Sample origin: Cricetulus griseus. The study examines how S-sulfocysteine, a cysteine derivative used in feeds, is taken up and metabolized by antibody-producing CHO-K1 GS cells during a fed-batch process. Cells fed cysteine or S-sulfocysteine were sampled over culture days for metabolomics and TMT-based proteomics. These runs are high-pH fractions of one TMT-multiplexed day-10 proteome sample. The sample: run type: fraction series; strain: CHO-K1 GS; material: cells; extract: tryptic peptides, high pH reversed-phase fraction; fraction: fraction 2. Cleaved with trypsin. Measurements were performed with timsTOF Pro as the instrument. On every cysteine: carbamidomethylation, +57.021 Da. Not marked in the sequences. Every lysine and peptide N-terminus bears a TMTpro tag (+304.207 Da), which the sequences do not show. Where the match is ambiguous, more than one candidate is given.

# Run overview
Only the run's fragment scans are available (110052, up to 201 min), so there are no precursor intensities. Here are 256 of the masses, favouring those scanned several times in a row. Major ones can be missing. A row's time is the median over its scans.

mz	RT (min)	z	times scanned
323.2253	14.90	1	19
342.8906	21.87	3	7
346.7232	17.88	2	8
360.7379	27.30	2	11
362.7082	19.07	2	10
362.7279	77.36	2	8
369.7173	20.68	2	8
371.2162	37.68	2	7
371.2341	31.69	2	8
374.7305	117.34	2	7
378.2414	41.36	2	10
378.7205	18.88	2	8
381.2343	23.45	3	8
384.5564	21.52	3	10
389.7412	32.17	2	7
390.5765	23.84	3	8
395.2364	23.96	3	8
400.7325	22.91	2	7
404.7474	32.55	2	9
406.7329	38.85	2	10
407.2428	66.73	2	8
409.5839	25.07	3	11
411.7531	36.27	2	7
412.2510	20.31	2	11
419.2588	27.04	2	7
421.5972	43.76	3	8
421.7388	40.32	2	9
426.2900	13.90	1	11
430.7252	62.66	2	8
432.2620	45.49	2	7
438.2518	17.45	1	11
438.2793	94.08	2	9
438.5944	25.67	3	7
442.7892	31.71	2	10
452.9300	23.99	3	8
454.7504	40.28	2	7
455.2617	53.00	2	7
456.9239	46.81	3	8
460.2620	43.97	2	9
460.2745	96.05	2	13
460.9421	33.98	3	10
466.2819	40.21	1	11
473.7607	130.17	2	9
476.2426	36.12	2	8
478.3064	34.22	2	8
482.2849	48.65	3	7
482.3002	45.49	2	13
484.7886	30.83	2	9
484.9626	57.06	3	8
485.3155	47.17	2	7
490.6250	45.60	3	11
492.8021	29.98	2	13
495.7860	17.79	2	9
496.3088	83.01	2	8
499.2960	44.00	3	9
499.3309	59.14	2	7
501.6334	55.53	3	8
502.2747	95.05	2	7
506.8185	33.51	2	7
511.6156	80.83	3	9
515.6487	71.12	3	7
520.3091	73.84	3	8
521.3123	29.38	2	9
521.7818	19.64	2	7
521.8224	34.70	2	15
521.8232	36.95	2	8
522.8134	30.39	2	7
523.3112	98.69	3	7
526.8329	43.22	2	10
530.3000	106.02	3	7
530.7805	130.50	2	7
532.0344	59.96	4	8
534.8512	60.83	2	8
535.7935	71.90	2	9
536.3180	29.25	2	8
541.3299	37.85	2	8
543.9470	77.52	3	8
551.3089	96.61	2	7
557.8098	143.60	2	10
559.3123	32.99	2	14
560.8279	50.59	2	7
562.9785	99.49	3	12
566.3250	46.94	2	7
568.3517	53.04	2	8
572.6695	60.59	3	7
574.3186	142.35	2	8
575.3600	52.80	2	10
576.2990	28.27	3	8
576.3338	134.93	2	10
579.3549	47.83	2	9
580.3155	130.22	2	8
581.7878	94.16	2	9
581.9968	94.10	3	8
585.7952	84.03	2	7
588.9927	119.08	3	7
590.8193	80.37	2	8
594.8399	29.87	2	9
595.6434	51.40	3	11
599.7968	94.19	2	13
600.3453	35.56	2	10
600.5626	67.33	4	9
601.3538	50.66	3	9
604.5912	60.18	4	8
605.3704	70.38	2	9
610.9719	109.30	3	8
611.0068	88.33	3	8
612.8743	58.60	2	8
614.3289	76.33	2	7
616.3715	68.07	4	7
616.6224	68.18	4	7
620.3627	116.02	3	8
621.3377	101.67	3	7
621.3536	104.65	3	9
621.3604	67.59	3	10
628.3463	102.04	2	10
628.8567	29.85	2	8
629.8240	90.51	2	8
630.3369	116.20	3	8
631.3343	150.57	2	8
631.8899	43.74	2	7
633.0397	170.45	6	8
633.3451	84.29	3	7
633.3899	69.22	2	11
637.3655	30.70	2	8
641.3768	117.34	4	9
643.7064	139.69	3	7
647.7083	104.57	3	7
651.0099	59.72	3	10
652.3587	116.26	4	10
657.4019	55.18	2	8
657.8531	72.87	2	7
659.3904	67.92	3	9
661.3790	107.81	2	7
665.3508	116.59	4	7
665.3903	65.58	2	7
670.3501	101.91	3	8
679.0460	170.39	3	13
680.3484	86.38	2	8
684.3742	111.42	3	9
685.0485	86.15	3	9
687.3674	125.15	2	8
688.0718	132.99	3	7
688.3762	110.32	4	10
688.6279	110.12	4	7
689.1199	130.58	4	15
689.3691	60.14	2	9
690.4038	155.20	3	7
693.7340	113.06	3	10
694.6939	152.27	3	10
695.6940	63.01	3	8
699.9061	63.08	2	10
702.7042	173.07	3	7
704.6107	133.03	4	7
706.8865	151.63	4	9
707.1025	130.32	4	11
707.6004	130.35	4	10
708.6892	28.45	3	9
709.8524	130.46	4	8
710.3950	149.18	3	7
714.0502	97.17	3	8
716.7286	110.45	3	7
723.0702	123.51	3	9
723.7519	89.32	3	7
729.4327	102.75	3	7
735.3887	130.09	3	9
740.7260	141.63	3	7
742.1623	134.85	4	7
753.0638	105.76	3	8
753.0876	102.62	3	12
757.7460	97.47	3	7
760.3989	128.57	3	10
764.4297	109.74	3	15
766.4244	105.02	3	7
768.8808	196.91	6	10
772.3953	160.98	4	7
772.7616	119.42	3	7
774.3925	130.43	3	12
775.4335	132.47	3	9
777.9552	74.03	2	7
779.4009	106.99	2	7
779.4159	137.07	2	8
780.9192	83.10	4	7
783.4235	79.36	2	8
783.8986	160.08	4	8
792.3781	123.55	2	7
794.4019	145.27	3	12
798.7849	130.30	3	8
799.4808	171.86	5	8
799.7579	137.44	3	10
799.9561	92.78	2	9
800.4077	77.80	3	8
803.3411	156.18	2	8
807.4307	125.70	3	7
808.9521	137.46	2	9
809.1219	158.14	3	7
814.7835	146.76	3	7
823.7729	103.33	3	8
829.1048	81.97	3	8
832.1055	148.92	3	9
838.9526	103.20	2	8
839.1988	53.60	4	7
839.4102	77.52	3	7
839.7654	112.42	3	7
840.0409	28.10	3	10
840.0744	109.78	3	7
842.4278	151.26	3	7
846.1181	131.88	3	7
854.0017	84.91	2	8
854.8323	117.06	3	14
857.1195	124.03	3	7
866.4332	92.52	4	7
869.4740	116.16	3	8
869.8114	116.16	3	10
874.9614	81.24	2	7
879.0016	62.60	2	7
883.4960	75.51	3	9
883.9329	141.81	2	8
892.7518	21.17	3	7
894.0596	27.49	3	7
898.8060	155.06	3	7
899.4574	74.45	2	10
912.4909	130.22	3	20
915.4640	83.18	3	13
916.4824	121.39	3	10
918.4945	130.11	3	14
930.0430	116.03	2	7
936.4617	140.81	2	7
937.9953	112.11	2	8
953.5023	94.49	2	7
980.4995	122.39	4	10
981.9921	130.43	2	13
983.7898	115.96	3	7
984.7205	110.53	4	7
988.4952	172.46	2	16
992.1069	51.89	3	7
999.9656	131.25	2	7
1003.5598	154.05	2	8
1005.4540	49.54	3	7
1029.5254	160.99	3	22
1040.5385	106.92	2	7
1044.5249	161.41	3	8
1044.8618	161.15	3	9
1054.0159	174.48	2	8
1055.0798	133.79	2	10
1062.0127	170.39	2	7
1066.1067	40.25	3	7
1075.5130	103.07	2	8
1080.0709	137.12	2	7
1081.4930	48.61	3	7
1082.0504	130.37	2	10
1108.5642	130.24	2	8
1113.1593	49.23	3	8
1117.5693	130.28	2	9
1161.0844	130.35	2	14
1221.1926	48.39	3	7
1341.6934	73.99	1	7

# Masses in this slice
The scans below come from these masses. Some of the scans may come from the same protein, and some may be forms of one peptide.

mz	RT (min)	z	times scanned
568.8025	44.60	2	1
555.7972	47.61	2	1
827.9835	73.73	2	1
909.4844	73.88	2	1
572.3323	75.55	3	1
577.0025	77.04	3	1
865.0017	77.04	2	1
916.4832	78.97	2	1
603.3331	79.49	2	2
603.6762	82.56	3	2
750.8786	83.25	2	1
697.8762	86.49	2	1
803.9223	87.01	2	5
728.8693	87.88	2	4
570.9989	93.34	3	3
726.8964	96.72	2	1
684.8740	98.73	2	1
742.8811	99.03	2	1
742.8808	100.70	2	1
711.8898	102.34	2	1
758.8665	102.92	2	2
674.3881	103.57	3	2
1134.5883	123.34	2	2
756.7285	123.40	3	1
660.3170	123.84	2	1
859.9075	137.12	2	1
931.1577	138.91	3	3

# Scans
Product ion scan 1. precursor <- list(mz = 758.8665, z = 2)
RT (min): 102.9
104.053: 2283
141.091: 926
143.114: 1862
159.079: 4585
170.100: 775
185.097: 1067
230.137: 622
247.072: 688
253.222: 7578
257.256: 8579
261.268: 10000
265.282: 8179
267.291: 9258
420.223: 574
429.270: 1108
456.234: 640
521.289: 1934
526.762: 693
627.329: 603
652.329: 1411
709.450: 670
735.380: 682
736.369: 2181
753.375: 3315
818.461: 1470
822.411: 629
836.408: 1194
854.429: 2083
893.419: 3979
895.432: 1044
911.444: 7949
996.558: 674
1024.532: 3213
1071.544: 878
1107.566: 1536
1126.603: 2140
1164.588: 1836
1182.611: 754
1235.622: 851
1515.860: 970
Ion assignments: b(2) +DT at 521.29, b(3) +M at 652.33, b(4) +T at 753.38, b(5) +T at 854.43, b(6) +G at 911.44, b(7) +L at 1024.53, b(9) +TG at 1182.61, y(2)-NH3 at 247.07, b(5)-H2O at 836.41, b(8)-H2O at 1107.57, b(9)-H2O at 1164.59, b(10)-H2O at 1235.62, imm(M) at 104.05
Ranking:
* DTMTTGLTGAMN (secure, 99%)
From: Perilipin-4 (Plin4, A0A3L7HKZ8)

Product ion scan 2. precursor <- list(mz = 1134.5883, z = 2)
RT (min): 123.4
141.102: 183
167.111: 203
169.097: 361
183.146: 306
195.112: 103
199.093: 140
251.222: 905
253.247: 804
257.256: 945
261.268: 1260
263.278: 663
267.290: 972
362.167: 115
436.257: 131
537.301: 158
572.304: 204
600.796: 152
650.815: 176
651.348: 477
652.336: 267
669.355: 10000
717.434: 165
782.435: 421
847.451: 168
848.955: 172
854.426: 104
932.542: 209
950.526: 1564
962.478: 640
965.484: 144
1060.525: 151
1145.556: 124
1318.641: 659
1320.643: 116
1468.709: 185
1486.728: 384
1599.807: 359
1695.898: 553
Ion assignments: y(4) at 362.17, y(6) +PL at 572.30, y(7) +P at 669.36, y(8) +L at 782.44, y(10) +PA at 950.53, b(6) at 847.45, b(7) +D at 962.48, b(11) at 1318.64, b(13) +PA at 1486.73, b(14) +L at 1599.81, y(7)-H2O at 651.35, y(7)-NH3 at 652.34, b(13)-H2O at 1468.71, int PA-CO at 141.10, int PA at 169.10, int PP at 195.11, int PPLGA at 436.26, int PPLGAT at 537.30
Ranking:
* DTGPATDPTGTPALPPLGATN (probable, 90%)
From: Perilipin-4 (Plin4, A0A3L7HKZ8)

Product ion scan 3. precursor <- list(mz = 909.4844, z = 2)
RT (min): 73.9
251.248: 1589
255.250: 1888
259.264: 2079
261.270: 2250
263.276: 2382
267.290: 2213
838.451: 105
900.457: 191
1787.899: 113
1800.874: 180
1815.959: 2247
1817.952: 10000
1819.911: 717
Ion assignments: y(5) at 838.45, parent at 1817.95
Ranking:
* ESGSAMLSQGDK (uncertain, 60%)
From: Perilipin-4 (Plin4, A0A3L7HKZ8), if the peptide is right

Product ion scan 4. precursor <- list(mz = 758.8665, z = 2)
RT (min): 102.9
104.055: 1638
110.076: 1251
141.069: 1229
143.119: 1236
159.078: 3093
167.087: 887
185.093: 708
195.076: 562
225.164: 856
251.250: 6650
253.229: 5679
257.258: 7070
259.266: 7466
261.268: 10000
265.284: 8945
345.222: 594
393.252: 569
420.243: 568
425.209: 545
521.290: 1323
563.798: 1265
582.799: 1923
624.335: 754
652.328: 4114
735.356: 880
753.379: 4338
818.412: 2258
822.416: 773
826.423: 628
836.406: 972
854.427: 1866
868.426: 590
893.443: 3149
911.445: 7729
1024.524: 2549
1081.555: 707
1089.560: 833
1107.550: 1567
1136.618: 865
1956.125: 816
Same precursor as scan 1 and at about the same time. Shared peaks include scan 1's b(2), b(3), b(4), b(5), b(6) and b(7).
Ion assignments: b(1) +D at 420.24, b(2) +T at 521.29, b(3) +M at 652.33, b(4) +T at 753.38, b(5) +T at 854.43, b(6) +G at 911.45, b(7) +L at 1024.52, b(5)-H2O at 836.41, b(6)-H2O at 893.44, a(3) at 624.34, imm(M) at 104.06
Ranking:
* DTMTTGLTGAMN (secure, 99%)
From: Perilipin-4 (Plin4, A0A3L7HKZ8)

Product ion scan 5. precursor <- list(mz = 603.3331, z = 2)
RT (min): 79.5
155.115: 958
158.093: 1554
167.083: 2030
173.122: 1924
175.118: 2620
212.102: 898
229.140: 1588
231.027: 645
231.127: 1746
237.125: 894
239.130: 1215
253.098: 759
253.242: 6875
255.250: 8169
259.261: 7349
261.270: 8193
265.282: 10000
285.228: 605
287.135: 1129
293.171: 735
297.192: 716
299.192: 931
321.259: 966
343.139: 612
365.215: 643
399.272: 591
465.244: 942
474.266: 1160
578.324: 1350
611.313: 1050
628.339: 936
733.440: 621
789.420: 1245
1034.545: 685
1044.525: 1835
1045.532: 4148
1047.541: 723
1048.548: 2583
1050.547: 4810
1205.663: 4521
Ion assignments: y(1) +R at 175.12, y(5) at 628.34, b(1) +C at 465.24, b(2) +L at 578.32, b(4) +PN at 789.42, y(1)-NH3 at 158.09, y(2)-NH3 at 287.14, y(5)-NH3 at 611.31, parent at 1205.66
Ranking:
* CLPNLER (favoured, 70%)
From: NADH-cytochrome b5 reductase (H671_2g7251, A0A061IGK9), if the peptide is right

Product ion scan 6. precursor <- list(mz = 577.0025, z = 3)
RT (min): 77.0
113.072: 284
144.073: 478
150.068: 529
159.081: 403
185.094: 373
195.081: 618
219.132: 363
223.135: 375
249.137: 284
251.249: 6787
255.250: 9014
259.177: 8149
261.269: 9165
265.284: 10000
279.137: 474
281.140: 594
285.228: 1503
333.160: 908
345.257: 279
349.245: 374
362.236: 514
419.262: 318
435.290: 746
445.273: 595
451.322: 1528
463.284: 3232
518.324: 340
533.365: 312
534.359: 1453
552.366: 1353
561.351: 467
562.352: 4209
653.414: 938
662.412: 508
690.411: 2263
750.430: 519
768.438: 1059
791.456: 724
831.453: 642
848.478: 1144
Ion assignments: y(1) +K at 451.32, y(2) +T at 552.37, y(3) +T at 653.41, y(4) +D at 768.44, b(1) +G at 362.24, b(2) +T at 463.28, b(3) +V at 562.35, b(4) +Q at 690.41, b(5) +T at 791.46, b(6) +G at 848.48, y(4)-H2O at 750.43, b(2)-H2O at 445.27, b(6)-NH3 at 831.45, a(2) at 435.29, a(3) at 534.36, a(4) at 662.41
Ranking:
* GTVQTGLDTTK (secure, 99%)
From: Perilipin-4 (Plin4, A0A3L7HKZ8)

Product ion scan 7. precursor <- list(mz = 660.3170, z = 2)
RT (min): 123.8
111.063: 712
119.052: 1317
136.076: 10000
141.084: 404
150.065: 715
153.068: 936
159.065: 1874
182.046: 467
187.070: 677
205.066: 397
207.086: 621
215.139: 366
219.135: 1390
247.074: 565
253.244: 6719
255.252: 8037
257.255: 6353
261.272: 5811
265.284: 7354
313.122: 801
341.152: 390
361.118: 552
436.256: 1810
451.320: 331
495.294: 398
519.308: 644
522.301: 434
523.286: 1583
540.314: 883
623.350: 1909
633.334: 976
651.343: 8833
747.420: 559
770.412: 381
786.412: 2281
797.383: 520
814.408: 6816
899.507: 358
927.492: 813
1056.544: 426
Ion assignments: b(1) +M at 436.26, b(2) +S at 523.29, b(3) +Q at 651.34, b(4) +Y at 814.41, b(5) +L at 927.49, b(6) +E at 1056.54, y(2)-NH3 at 247.07, b(3)-H2O at 633.33, b(4)-NH3 at 797.38, a(2) at 495.29, a(3) at 623.35, a(4) at 786.41, imm(Y) at 136.08
Ranking:
* MSQYLENM (secure, 98%)
From: NADH-cytochrome b5 reductase (H671_2g7251, A0A061IGK9)

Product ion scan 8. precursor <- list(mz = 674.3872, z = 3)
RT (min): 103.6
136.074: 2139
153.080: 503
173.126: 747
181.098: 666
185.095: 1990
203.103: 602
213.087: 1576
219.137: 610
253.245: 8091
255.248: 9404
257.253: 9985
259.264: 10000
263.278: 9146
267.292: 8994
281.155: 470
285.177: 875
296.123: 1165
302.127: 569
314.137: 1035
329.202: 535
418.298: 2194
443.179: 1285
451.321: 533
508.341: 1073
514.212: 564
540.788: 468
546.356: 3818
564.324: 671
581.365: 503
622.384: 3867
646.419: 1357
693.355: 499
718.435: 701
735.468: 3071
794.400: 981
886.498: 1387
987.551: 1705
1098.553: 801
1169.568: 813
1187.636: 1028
Ion assignments: y(1) +K at 451.32, y(2) +G at 508.34, y(3) +N at 622.38, y(4) +L at 735.47, b(1) +L at 418.30, b(2) +Q at 546.36, b(5) +QPD at 886.50, b(6) +T at 987.55, y(4)-NH3 at 718.44, a(3) at 646.42, int PDT-H2O at 296.12, int PDT at 314.14, int PDTE at 443.18, int PDTEA at 514.21
Ranking:
* LQQPDTEAVLNGK (secure, 99%)
From: Methylosome subunit pICln (Clns1a, A0A9J7FN44)

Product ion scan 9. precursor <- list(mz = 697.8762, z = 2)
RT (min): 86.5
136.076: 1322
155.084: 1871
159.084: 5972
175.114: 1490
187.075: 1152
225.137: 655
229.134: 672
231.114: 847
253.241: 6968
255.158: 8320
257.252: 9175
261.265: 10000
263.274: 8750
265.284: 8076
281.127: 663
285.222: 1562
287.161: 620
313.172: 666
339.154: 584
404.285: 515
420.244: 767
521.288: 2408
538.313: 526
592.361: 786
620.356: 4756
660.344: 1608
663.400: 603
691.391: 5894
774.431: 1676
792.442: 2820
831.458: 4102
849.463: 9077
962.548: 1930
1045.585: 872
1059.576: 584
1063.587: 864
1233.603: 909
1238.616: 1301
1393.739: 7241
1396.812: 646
Ion assignments: b(1) +D at 420.24, b(2) +T at 521.29, b(3) +V at 620.36, b(4) +A at 691.39, b(5) +T at 792.44, b(6) +G at 849.46, b(7) +L at 962.55, b(8) +T at 1063.59, b(5)-H2O at 774.43, b(6)-H2O at 831.46, b(8)-H2O at 1045.59, a(3) at 592.36, a(4) at 663.40
Ranking:
* DTVATGLTGAAN (secure, 99%)
From: Perilipin-4 (Plin4, A0A3L7HKZ8)

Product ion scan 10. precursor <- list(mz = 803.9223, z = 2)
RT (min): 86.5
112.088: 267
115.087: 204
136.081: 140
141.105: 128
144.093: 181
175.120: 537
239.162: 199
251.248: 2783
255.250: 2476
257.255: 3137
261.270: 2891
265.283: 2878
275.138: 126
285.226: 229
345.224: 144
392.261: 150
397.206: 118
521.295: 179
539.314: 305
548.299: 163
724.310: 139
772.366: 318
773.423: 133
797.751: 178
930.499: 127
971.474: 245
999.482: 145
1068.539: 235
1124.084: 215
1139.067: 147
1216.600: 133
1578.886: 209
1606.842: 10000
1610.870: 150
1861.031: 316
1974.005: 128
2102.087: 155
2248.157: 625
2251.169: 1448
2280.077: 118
Ion assignments: y(1) +R at 175.12, y(3) +GL at 345.22, y(9) at 971.47, y(10) +P at 1068.54, b(2) +SF at 539.31, b(2)-H2O at 521.30, parent at 1606.84, imm(R-NH3) at 112.09
Ranking:
* SFPPPTSEDGLR (probable, 90%)
From: Methylosome subunit pICln (Clns1a, A0A9J7FN44)

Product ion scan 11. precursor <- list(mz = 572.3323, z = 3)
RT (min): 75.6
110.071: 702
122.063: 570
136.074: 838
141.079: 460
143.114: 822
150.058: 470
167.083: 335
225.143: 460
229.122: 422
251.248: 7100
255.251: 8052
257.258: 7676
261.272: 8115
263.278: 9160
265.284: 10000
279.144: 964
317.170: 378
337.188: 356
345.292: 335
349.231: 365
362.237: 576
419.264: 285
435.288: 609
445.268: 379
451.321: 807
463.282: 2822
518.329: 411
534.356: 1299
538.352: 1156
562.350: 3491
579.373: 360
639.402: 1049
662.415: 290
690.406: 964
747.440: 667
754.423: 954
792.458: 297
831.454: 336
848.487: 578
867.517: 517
Ion assignments: y(1) +K at 451.32, y(2) +S at 538.35, y(3) +T at 639.40, y(4) +D at 754.42, y(5) +L at 867.52, b(1) +G at 362.24, b(2) +T at 463.28, b(3) +V at 562.35, b(4) +Q at 690.41, b(6) +TG at 848.49, b(2)-H2O at 445.27, b(6)-NH3 at 831.45, a(2) at 435.29, a(3) at 534.36, a(4) at 662.42
Ranking:
* GTVQTGLDTSK (secure, 99%)
From: Perilipin-4 (Plin4, A0A3L7HKZ8)

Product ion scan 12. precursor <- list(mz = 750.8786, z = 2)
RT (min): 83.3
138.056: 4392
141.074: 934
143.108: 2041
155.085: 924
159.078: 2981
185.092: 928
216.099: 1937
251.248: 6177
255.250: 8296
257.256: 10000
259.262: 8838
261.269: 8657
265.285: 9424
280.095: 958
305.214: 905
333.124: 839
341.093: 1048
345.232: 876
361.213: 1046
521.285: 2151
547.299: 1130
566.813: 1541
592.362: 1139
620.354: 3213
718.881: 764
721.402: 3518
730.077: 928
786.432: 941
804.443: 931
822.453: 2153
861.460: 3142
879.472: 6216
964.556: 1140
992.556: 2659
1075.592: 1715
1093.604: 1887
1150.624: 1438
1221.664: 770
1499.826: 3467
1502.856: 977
Ion assignments: y(2) +M[+15.9949]N at 280.10, b(2) +DT at 521.29, b(3) +V at 620.35, b(4) +T at 721.40, b(5) +T at 822.45, b(6) +G at 879.47, b(7) +L at 992.56, b(8) +T at 1093.60, b(9) +G at 1150.62, b(10) +A at 1221.66, y(2)-CH4SO at 216.10, y(3)-H2O at 333.12, b(5)-H2O at 804.44, b(6)-H2O at 861.46, b(8)-H2O at 1075.59, a(3) at 592.36, a(7) at 964.56, parent-CH4SO 2+ at 718.88, tag ion at 305.21
Ranking:
* DTVTTGLTGAM[+15.9949]N (secure, 99%)
From: Perilipin-4 (Plin4, A0A3L7HKZ8)

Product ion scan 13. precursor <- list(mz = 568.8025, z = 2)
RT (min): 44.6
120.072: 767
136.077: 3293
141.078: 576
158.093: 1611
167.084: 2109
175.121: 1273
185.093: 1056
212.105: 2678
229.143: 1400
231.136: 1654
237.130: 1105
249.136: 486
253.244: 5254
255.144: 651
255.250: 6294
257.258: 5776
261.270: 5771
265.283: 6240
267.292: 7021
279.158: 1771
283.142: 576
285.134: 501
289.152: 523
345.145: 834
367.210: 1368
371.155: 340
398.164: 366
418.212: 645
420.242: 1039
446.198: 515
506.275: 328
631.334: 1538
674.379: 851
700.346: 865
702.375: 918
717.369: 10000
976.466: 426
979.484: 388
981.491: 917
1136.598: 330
Ion assignments: y(1) +R at 175.12, y(4) +AYP at 506.28, y(6) +PN at 717.37, b(1) +D at 420.24, b(3) +PN at 631.33, b(4) +A at 702.38, y(1)-NH3 at 158.09, y(2)-NH3 at 255.14, y(3)-NH3 at 418.21, y(6)-NH3 at 700.35, a(4) at 674.38, parent at 1136.60, int PNA at 283.14, imm(Y) at 136.08
Ranking:
* DPNAYPR (secure, 98%)
From: Methylosome subunit pICln (Clns1a, A0A9J7FN44)

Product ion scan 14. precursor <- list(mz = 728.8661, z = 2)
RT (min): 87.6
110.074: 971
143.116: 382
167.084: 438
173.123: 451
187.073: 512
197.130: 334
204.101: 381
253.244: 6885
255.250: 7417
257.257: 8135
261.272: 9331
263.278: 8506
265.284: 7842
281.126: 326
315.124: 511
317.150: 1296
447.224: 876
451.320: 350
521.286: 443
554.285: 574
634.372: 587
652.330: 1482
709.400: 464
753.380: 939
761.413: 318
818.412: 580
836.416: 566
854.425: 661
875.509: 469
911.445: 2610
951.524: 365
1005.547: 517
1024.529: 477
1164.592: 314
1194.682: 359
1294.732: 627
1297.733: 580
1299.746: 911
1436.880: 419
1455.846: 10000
Ion assignments: y(2) +AN at 204.10, b(2) +DT at 521.29, b(3) +M at 652.33, b(4) +T at 753.38, b(5) +T at 854.43, b(6) +G at 911.45, b(7) +L at 1024.53, y(2)-NH3 at 187.07, b(5)-H2O at 836.42, b(9)-H2O at 1164.59
Ranking:
* DTMTTGLTGAAN (probable, 90%)
From: Perilipin-4 (Plin4, A0A3L7HKZ8)

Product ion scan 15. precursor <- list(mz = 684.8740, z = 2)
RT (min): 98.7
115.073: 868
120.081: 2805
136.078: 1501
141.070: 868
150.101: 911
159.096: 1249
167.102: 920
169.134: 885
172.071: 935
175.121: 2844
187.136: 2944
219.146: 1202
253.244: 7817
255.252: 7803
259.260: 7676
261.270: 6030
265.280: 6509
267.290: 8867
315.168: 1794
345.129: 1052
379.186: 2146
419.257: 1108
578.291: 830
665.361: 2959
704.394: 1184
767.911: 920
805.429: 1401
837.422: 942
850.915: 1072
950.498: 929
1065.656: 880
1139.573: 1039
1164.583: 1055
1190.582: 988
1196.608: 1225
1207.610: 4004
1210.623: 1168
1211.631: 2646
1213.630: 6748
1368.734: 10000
Ion assignments: y(1) +R at 175.12, y(5) at 665.36, y(7) +GD at 837.42, y(8) +I at 950.50, b(1) +N at 419.26, b(4) +IGD at 704.39, b(5) +T at 805.43, imm(F) at 120.08
Ranking:
* NIGDTIEFR (favoured, 80%)
From: NADH-cytochrome b5 reductase (H671_2g7251, A0A061IGK9), if the peptide is right

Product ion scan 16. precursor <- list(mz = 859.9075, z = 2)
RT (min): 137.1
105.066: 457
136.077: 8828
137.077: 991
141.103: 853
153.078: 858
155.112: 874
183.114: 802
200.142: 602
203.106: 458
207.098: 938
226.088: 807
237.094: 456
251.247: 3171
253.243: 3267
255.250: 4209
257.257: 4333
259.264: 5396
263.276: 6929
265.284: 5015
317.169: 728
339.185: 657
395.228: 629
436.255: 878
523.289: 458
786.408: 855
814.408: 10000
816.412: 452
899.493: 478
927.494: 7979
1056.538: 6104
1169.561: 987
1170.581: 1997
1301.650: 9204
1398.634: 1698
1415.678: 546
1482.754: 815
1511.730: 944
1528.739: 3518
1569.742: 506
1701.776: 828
Against scan 7, the neutral mass is about 399.18 Da heavier. Shared peaks include scan 7's b(1), b(2), b(4), b(5) and b(6).
Ion assignments: b(1) +M at 436.26, b(2) +S at 523.29, b(4) +QY at 814.41, b(5) +L at 927.49, b(6) +E at 1056.54, b(7) +N at 1170.58, b(9) +MN at 1415.68, b(10) +I at 1528.74, b(9)-NH3 at 1398.63, b(10)-NH3 at 1511.73, imm(Y) at 136.08
Ranking:
* MSQYLENMNIGD (secure, 99%)
From: NADH-cytochrome b5 reductase (H671_2g7251, A0A061IGK9)

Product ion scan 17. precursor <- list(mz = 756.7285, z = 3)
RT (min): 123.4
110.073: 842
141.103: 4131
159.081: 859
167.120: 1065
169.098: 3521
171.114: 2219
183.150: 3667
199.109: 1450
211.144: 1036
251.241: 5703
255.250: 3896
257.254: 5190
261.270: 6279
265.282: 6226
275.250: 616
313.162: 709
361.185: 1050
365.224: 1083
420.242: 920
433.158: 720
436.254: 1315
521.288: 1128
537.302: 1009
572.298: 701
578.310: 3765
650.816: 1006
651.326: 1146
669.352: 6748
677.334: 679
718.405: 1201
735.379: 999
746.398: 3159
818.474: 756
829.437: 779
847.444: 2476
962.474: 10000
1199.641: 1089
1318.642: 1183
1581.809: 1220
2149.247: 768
The same neutral mass as scan 2, at another charge and at about the same time. The peaks in common include that scan's b(6), b(7), b(11), y(6) and y(7).
Ion assignments: y(6) at 572.30, y(7) +P at 669.35, b(1) +D at 420.24, b(2) +T at 521.29, b(3) +G at 578.31, b(5) +PA at 746.40, b(6) +T at 847.44, b(7) +D at 962.47, b(11) at 1318.64, b(6)-H2O at 829.44, b(14)-H2O at 1581.81, a(5) at 718.41, int PPLGA at 436.25, int PPLGAT at 537.30
Ranking:
* DTGPATDPTGTPALPPLGATN (probable, 90%)
From: Perilipin-4 (Plin4, A0A3L7HKZ8)

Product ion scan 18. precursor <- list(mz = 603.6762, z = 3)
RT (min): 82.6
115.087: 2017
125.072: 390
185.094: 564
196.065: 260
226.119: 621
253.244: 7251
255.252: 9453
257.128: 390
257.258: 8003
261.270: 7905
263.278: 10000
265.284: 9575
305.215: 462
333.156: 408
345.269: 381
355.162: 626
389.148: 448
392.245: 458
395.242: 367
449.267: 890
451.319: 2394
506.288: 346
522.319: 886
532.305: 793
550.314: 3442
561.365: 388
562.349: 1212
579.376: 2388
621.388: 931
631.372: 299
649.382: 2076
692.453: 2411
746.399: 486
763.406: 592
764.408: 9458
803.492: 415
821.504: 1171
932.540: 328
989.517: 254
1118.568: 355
Ion assignments: y(1) +K at 451.32, b(1) +S at 392.25, b(2) +N at 506.29, y(6)-H2O 2+ at 550.31, tag ion at 305.22
Ranking:
* SNVSRYAEFK (outside chance, 30%)
From: Rab proteins geranylgeranyltransferase component A 1 (Chm, A0A9J7K169), if the peptide is right

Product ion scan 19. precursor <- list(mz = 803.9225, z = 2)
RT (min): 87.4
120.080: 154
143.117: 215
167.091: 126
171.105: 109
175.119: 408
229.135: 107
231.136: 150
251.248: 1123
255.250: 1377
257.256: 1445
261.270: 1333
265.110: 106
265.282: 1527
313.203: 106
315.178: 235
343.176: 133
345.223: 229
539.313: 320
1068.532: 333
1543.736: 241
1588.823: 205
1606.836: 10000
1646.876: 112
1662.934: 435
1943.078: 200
The same precursor as scan 10. Shared peaks include scan 10's b(2), y(1), y(3) and y(10).
Ion assignments: y(1) +R at 175.12, y(3) +GL at 345.22, y(10) at 1068.53, b(2) +SF at 539.31, parent at 1606.84, imm(F) at 120.08
Ranking:
* SFPPPTSEDGLR (probable, 90%)
From: Methylosome subunit pICln (Clns1a, A0A9J7FN44)

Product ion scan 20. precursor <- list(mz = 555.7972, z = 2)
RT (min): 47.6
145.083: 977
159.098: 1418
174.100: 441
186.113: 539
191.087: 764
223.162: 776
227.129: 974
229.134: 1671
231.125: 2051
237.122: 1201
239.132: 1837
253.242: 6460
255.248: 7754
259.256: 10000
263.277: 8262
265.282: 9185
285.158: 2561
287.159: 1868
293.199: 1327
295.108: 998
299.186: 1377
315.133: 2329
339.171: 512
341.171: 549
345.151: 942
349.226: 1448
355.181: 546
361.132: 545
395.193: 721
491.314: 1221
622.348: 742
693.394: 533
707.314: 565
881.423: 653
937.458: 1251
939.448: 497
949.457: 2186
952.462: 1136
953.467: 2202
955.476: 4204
Ion assignments: y(6) at 707.31, b(2) +VS at 491.31, b(3) +M at 622.35, b(4) +A at 693.39, y(6)-H2O 2+ at 345.15
Ranking:
* VSMAQDR (probable, 90%)
From: Perilipin-4 (Plin4, A0A3L7HKZ8)

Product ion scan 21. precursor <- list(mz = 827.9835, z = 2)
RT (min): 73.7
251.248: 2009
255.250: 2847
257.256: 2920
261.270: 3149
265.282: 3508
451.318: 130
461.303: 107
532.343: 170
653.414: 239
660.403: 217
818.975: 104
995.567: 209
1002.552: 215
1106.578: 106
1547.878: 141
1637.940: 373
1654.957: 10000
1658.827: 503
Ion assignments: y(1) +K at 451.32, y(3) +TT at 653.41, y(7) at 995.57, b(2) +GV at 461.30, b(3) +A at 532.34, b(4) +Q at 660.40, b(8) at 1002.55, parent-H2O 2+ at 818.98, parent at 1654.96
Ranking:
* GVAQGGLDTTK (probable, 90%)
From: Perilipin-4 (Plin4, A0A3L7HKZ8)

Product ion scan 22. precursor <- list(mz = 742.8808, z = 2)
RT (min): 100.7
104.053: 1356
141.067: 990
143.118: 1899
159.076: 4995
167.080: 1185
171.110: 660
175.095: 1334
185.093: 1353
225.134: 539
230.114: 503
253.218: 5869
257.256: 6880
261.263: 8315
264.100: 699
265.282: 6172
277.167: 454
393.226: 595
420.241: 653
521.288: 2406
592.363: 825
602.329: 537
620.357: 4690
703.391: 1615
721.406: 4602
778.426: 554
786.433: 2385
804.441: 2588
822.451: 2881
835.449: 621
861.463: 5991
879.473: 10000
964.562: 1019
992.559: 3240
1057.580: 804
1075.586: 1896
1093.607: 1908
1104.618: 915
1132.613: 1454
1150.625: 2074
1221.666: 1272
Compared with scan 12, this peptide measures about 16.00 Da lighter. Shared peaks include that scan's b(3), b(4), b(5), b(6), b(7), b(8), b(9) and b(10). Moved by the same mass: scan 12's y(2) to 264.10.
Ion assignments: y(2) +MN at 264.10, b(1) +D at 420.24, b(2) +T at 521.29, b(3) +V at 620.36, b(4) +T at 721.41, b(5) +T at 822.45, b(6) +G at 879.47, b(7) +L at 992.56, b(8) +T at 1093.61, b(9) +G at 1150.63, b(10) +A at 1221.67, b(4)-H2O at 703.39, b(5)-H2O at 804.44, b(6)-H2O at 861.46, b(8)-H2O at 1075.59, b(9)-H2O at 1132.61, a(3) at 592.36, a(7) at 964.56, int TG-H2O at 141.07, int TG at 159.08, int TGA at 230.11, imm(M) at 104.05
Ranking:
* DTVTTGLTGAMN (secure, 99%)
From: Perilipin-4 (Plin4, A0A3L7HKZ8)

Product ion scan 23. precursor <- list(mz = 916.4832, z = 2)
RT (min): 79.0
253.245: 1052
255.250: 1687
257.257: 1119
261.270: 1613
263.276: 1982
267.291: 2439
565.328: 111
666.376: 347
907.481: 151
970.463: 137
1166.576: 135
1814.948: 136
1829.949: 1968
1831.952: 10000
Ion assignments: y(6) at 970.46, y(8) +PV at 1166.58, b(2) +PY at 565.33, b(3) +T at 666.38, parent-H2O 2+ at 907.48, parent at 1831.95
Ranking:
* PYTPVSSDDDK (probable, 85%)
From: NADH-cytochrome b5 reductase (H671_2g7251, A0A061IGK9)

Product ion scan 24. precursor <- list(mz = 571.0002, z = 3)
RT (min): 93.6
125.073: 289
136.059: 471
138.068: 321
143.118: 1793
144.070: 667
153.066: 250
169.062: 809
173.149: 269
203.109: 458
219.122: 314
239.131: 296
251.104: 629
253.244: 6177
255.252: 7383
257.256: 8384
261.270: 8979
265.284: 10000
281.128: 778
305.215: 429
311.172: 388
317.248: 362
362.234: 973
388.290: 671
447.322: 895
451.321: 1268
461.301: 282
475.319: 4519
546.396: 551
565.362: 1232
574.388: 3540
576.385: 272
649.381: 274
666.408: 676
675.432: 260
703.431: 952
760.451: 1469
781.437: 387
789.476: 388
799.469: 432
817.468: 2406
Ion assignments: y(1) +K at 451.32, y(2) +N at 565.36, y(3) +T at 666.41, y(4) +D at 781.44, b(1) +G at 362.23, b(2) +L at 475.32, b(3) +V at 574.39, b(4) +E at 703.43, b(5) +G at 760.45, b(6) +G at 817.47, y(3)-NH3 at 649.38, b(6)-H2O at 799.47, a(2) at 447.32, a(3) at 546.40, a(4) at 675.43, a(6) at 789.48, tag ion at 305.22
Ranking:
* GLVEGGLDTNK (secure, 99%)
From: Perilipin-4 (Plin4, A0A3L7HKZ8)

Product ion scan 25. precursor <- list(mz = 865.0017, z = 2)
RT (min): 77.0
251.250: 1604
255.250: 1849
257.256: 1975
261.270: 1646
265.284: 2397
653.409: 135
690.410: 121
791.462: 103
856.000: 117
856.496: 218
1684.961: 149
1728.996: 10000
The same neutral mass as scan 6, at another charge and at about the same time. Recurring here: scan 6's b(4), b(5) and y(3).
Ion assignments: y(3) +TTK at 653.41, b(4) at 690.41, b(5) +T at 791.46, parent-H2O 2+ at 856.00, parent-NH3 2+ at 856.50, parent at 1729.00
Ranking:
* GTVQTGLDTTK (probable, 90%)
From: Perilipin-4 (Plin4, A0A3L7HKZ8)

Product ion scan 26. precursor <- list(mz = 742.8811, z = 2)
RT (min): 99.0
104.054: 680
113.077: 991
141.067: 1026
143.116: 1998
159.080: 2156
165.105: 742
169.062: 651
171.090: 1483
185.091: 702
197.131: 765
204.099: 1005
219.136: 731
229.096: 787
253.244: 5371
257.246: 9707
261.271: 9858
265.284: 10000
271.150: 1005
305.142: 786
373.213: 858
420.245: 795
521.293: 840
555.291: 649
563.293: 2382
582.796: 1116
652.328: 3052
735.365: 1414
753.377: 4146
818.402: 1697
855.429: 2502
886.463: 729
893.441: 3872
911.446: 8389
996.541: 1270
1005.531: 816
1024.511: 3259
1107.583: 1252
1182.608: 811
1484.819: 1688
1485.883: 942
Ion assignments: y(2) +AN at 204.10, b(1) +D at 420.25, b(2) +T at 521.29, b(3) +M at 652.33, b(4) +T at 753.38, b(6) +TG at 911.45, b(7) +L at 1024.51, b(9) +TG at 1182.61, b(4)-H2O at 735.37, b(6)-H2O at 893.44, b(8)-H2O at 1107.58, a(7) at 996.54, imm(M) at 104.05
Ranking:
* DTMTTGLTGVAN (secure, 99%)
From: Perilipin-4 (Plin4, A0A3L7HKZ8)

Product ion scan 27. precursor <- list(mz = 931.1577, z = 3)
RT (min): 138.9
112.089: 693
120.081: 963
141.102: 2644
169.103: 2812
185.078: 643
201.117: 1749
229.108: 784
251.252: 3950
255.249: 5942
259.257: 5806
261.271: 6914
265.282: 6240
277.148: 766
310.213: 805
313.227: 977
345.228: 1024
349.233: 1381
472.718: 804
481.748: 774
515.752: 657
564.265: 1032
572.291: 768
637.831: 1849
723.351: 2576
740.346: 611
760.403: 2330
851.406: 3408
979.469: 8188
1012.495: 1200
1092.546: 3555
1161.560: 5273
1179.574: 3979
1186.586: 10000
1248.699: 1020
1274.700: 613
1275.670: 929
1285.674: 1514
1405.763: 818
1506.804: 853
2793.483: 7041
Ion assignments: y(3) +AVR at 345.23, y(7) at 760.40, y(11) at 1186.59, y(12) +V at 1285.67, b(4) at 723.35, b(5) +Q at 851.41, b(6) +Q at 979.47, b(7) +I at 1092.55, b(8) +S at 1179.57, b(10) +IL at 1405.76, b(11) +T at 1506.80, b(8)-H2O at 1161.56, imm(R-NH3) at 112.09, imm(F) at 120.08
Ranking:
* TDSDQQISILTVPAEEPGNFAVR (probable, 90%)
From: Rab proteins geranylgeranyltransferase component A 1 (Chm, A0A9J7K169)

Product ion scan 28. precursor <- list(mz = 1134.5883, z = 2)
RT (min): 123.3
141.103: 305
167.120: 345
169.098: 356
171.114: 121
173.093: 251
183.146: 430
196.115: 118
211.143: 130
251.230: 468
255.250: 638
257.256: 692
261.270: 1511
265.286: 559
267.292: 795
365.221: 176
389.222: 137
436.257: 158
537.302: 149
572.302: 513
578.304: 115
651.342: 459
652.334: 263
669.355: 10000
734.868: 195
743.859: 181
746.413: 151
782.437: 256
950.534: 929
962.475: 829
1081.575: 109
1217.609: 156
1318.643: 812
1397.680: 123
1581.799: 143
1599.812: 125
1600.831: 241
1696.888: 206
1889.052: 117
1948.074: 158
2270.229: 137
Same precursor as scan 2 and at about the same time. The peaks in common include scan 2's b(7), b(11), b(14), y(6), y(7), y(8) and y(10).
Ion assignments: y(6) at 572.30, y(7) +P at 669.36, y(8) +L at 782.44, y(10) +PA at 950.53, b(3) +DTG at 578.30, b(5) +PA at 746.41, b(7) +TD at 962.48, b(10) +PTG at 1217.61, b(11) +T at 1318.64, b(14) +PAL at 1599.81, b(15) +P at 1696.89, y(7)-H2O at 651.34, y(7)-NH3 at 652.33, b(12)-H2O at 1397.68, b(14)-H2O at 1581.80, int PA-CO at 141.10, int PA at 169.10, int LG at 171.11, int AT at 173.09, int LP at 211.14, int PPLG at 365.22, int PPLGA at 436.26, int PPLGAT at 537.30
Ranking:
* DTGPATDPTGTPALPPLGATN (probable, 90%)
From: Perilipin-4 (Plin4, A0A3L7HKZ8)

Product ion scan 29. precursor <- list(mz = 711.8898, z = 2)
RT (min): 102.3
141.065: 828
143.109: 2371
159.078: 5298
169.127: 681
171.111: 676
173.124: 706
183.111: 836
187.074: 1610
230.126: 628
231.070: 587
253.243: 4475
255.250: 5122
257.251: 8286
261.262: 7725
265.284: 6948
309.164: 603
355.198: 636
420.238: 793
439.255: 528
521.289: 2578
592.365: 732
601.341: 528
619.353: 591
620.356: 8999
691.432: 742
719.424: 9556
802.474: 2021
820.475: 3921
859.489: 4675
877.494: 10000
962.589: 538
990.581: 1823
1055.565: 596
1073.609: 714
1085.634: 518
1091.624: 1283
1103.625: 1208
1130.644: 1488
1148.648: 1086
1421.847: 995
Ion assignments: b(1) +D at 420.24, b(2) +T at 521.29, b(3) +V at 620.36, b(4) +V at 719.42, b(5) +T at 820.48, b(6) +G at 877.49, b(7) +L at 990.58, b(8) +T at 1091.62, b(9) +G at 1148.65, y(2)-NH3 at 187.07, b(6)-H2O at 859.49, b(8)-H2O at 1073.61, b(9)-H2O at 1130.64, a(3) at 592.37, a(4) at 691.43, a(7) at 962.59, int TG-H2O at 141.07, int TG at 159.08, int GL at 171.11
Ranking:
* DTVVTGLTGAAN (secure, 99%)
From: Perilipin-4 (Plin4, A0A3L7HKZ8)

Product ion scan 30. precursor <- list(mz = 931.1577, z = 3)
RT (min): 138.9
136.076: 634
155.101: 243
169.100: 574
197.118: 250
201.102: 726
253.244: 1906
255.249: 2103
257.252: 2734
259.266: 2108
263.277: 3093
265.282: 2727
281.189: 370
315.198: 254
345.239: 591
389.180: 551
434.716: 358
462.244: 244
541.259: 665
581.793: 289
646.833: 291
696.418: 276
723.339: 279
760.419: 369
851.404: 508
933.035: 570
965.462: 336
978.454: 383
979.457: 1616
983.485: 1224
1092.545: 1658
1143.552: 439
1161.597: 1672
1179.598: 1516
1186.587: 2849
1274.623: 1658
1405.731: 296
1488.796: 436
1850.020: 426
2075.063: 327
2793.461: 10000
The same precursor as scan 27 and at about the same time. Recurring here: scan 27's b(4), b(5), b(6), b(7), b(8), y(7) and y(11).
Ion assignments: y(7) at 760.42, y(11) at 1186.59, b(4) at 723.34, b(5) +Q at 851.40, b(6) +Q at 979.46, b(7) +I at 1092.55, b(8) +S at 1179.60, b(10) +IL at 1405.73, b(11)-H2O at 1488.80
Ranking:
* TDSDQQISILTVPAEEPGNFAVR (probable, 90%)
From: Rab proteins geranylgeranyltransferase component A 1 (Chm, A0A9J7K169)

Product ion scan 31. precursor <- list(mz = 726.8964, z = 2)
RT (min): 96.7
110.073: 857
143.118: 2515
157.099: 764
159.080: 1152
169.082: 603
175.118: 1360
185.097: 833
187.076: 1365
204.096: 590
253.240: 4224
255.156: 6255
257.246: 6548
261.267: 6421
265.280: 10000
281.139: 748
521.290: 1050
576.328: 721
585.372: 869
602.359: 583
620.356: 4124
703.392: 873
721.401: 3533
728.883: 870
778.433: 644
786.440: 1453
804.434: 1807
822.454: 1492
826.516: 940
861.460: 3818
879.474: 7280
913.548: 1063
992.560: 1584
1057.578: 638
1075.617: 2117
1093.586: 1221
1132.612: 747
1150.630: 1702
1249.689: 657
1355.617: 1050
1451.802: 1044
Ion assignments: y(2) +AN at 204.10, b(2) +DT at 521.29, b(3) +V at 620.36, b(4) +T at 721.40, b(5) +T at 822.45, b(6) +G at 879.47, b(7) +L at 992.56, b(8) +T at 1093.59, b(9) +G at 1150.63, b(10) +V at 1249.69, b(4)-H2O at 703.39, b(5)-H2O at 804.43, b(6)-H2O at 861.46, b(9)-H2O at 1132.61
Ranking:
* DTVTTGLTGVAN (secure, 99%)
From: Perilipin-4 (Plin4, A0A3L7HKZ8)

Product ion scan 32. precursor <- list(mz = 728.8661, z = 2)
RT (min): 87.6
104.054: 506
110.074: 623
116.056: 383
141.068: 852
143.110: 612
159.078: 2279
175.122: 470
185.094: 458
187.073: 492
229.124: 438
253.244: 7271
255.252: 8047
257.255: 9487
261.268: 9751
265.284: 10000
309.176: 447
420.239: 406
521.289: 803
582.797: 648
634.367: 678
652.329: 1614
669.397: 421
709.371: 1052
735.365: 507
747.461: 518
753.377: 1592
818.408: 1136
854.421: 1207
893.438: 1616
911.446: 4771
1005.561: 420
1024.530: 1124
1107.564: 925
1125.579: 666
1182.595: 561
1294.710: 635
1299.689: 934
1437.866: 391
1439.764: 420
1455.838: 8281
Same precursor as scan 14 and at about the same time. The peaks in common include that scan's b(2), b(3), b(4), b(5), b(6) and b(7).
Ion assignments: b(1) +D at 420.24, b(2) +T at 521.29, b(3) +M at 652.33, b(4) +T at 753.38, b(5) +T at 854.42, b(6) +G at 911.45, b(7) +L at 1024.53, b(8) +T at 1125.58, b(9) +G at 1182.60, y(2)-NH3 at 187.07, b(4)-H2O at 735.37, b(6)-H2O at 893.44, b(8)-H2O at 1107.56, imm(M) at 104.05
Ranking:
* DTMTTGLTGAAN (secure, 99%)
From: Perilipin-4 (Plin4, A0A3L7HKZ8)

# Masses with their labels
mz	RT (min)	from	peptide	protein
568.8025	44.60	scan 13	DPNAYPR	Clns1a
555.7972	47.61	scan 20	VSMAQDR	Plin4
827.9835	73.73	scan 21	GVAQGGLDTTK	Plin4
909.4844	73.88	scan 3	ESGSAMLSQGDK (uncertain)	Plin4, if the peptide is right
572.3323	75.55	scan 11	GTVQTGLDTSK	Plin4
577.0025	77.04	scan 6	GTVQTGLDTTK	Plin4
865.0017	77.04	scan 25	GTVQTGLDTTK	Plin4
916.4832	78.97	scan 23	PYTPVSSDDDK	NADH-cytochrome b5 reductase (A0A061IGK9)
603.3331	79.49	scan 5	CLPNLER (uncertain)	NADH-cytochrome b5 reductase (A0A061IGK9), if the peptide is right
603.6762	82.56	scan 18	SNVSRYAEFK (only a guess)	Chm, if the peptide is right
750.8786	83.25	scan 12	DTVTTGLTGAM[+15.9949]N	Plin4
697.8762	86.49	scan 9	DTVATGLTGAAN	Plin4
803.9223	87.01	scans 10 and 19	SFPPPTSEDGLR	Clns1a
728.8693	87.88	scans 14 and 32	DTMTTGLTGAAN	Plin4
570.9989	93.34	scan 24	GLVEGGLDTNK	Plin4
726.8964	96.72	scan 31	DTVTTGLTGVAN	Plin4
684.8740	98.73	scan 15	NIGDTIEFR (uncertain)	NADH-cytochrome b5 reductase (A0A061IGK9), if the peptide is right
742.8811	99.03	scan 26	DTMTTGLTGVAN	Plin4
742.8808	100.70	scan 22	DTVTTGLTGAMN	Plin4
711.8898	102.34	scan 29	DTVVTGLTGAAN	Plin4
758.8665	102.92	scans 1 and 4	DTMTTGLTGAMN	Plin4
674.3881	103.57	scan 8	LQQPDTEAVLNGK	Clns1a
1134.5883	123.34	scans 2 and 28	DTGPATDPTGTPALPPLGATN	Plin4
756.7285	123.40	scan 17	DTGPATDPTGTPALPPLGATN	Plin4
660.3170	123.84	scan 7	MSQYLENM	NADH-cytochrome b5 reductase (A0A061IGK9)
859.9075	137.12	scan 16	MSQYLENMNIGD	NADH-cytochrome b5 reductase (A0A061IGK9)
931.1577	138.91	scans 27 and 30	TDSDQQISILTVPAEEPGNFAVR	Chm

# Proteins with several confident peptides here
- Scans 1, 2, 4, 6, 9, 11, 12, 14, 17, 20, 21, 22, 24, 25, 26, 28, 29, 31 and 32: 13 peptides of Perilipin-4 (Plin4, A0A3L7HKZ8). These scans cover residues 45-65, 148-158, 181-191, 214-224, 232-243, 247-257, 265-276, 331-342, 628-639, 661-672, 826-837, 925-936 and 1312-1318 of its 1416 residues. Scan 3 may belong here too.
- Scans 7, 16 and 23: 3 peptides of NADH-cytochrome b5 reductase (H671_2g7251, A0A061IGK9). These scans cover residues 127-137 and 161-172 of its 335 residues. Scans 5 and 15 may belong here too.
- Scans 8, 10, 13 and 19: 3 peptides of Methylosome subunit pICln (Clns1a, A0A9J7FN44). These scans cover residues 6-30 and 69-75 of its 249 residues.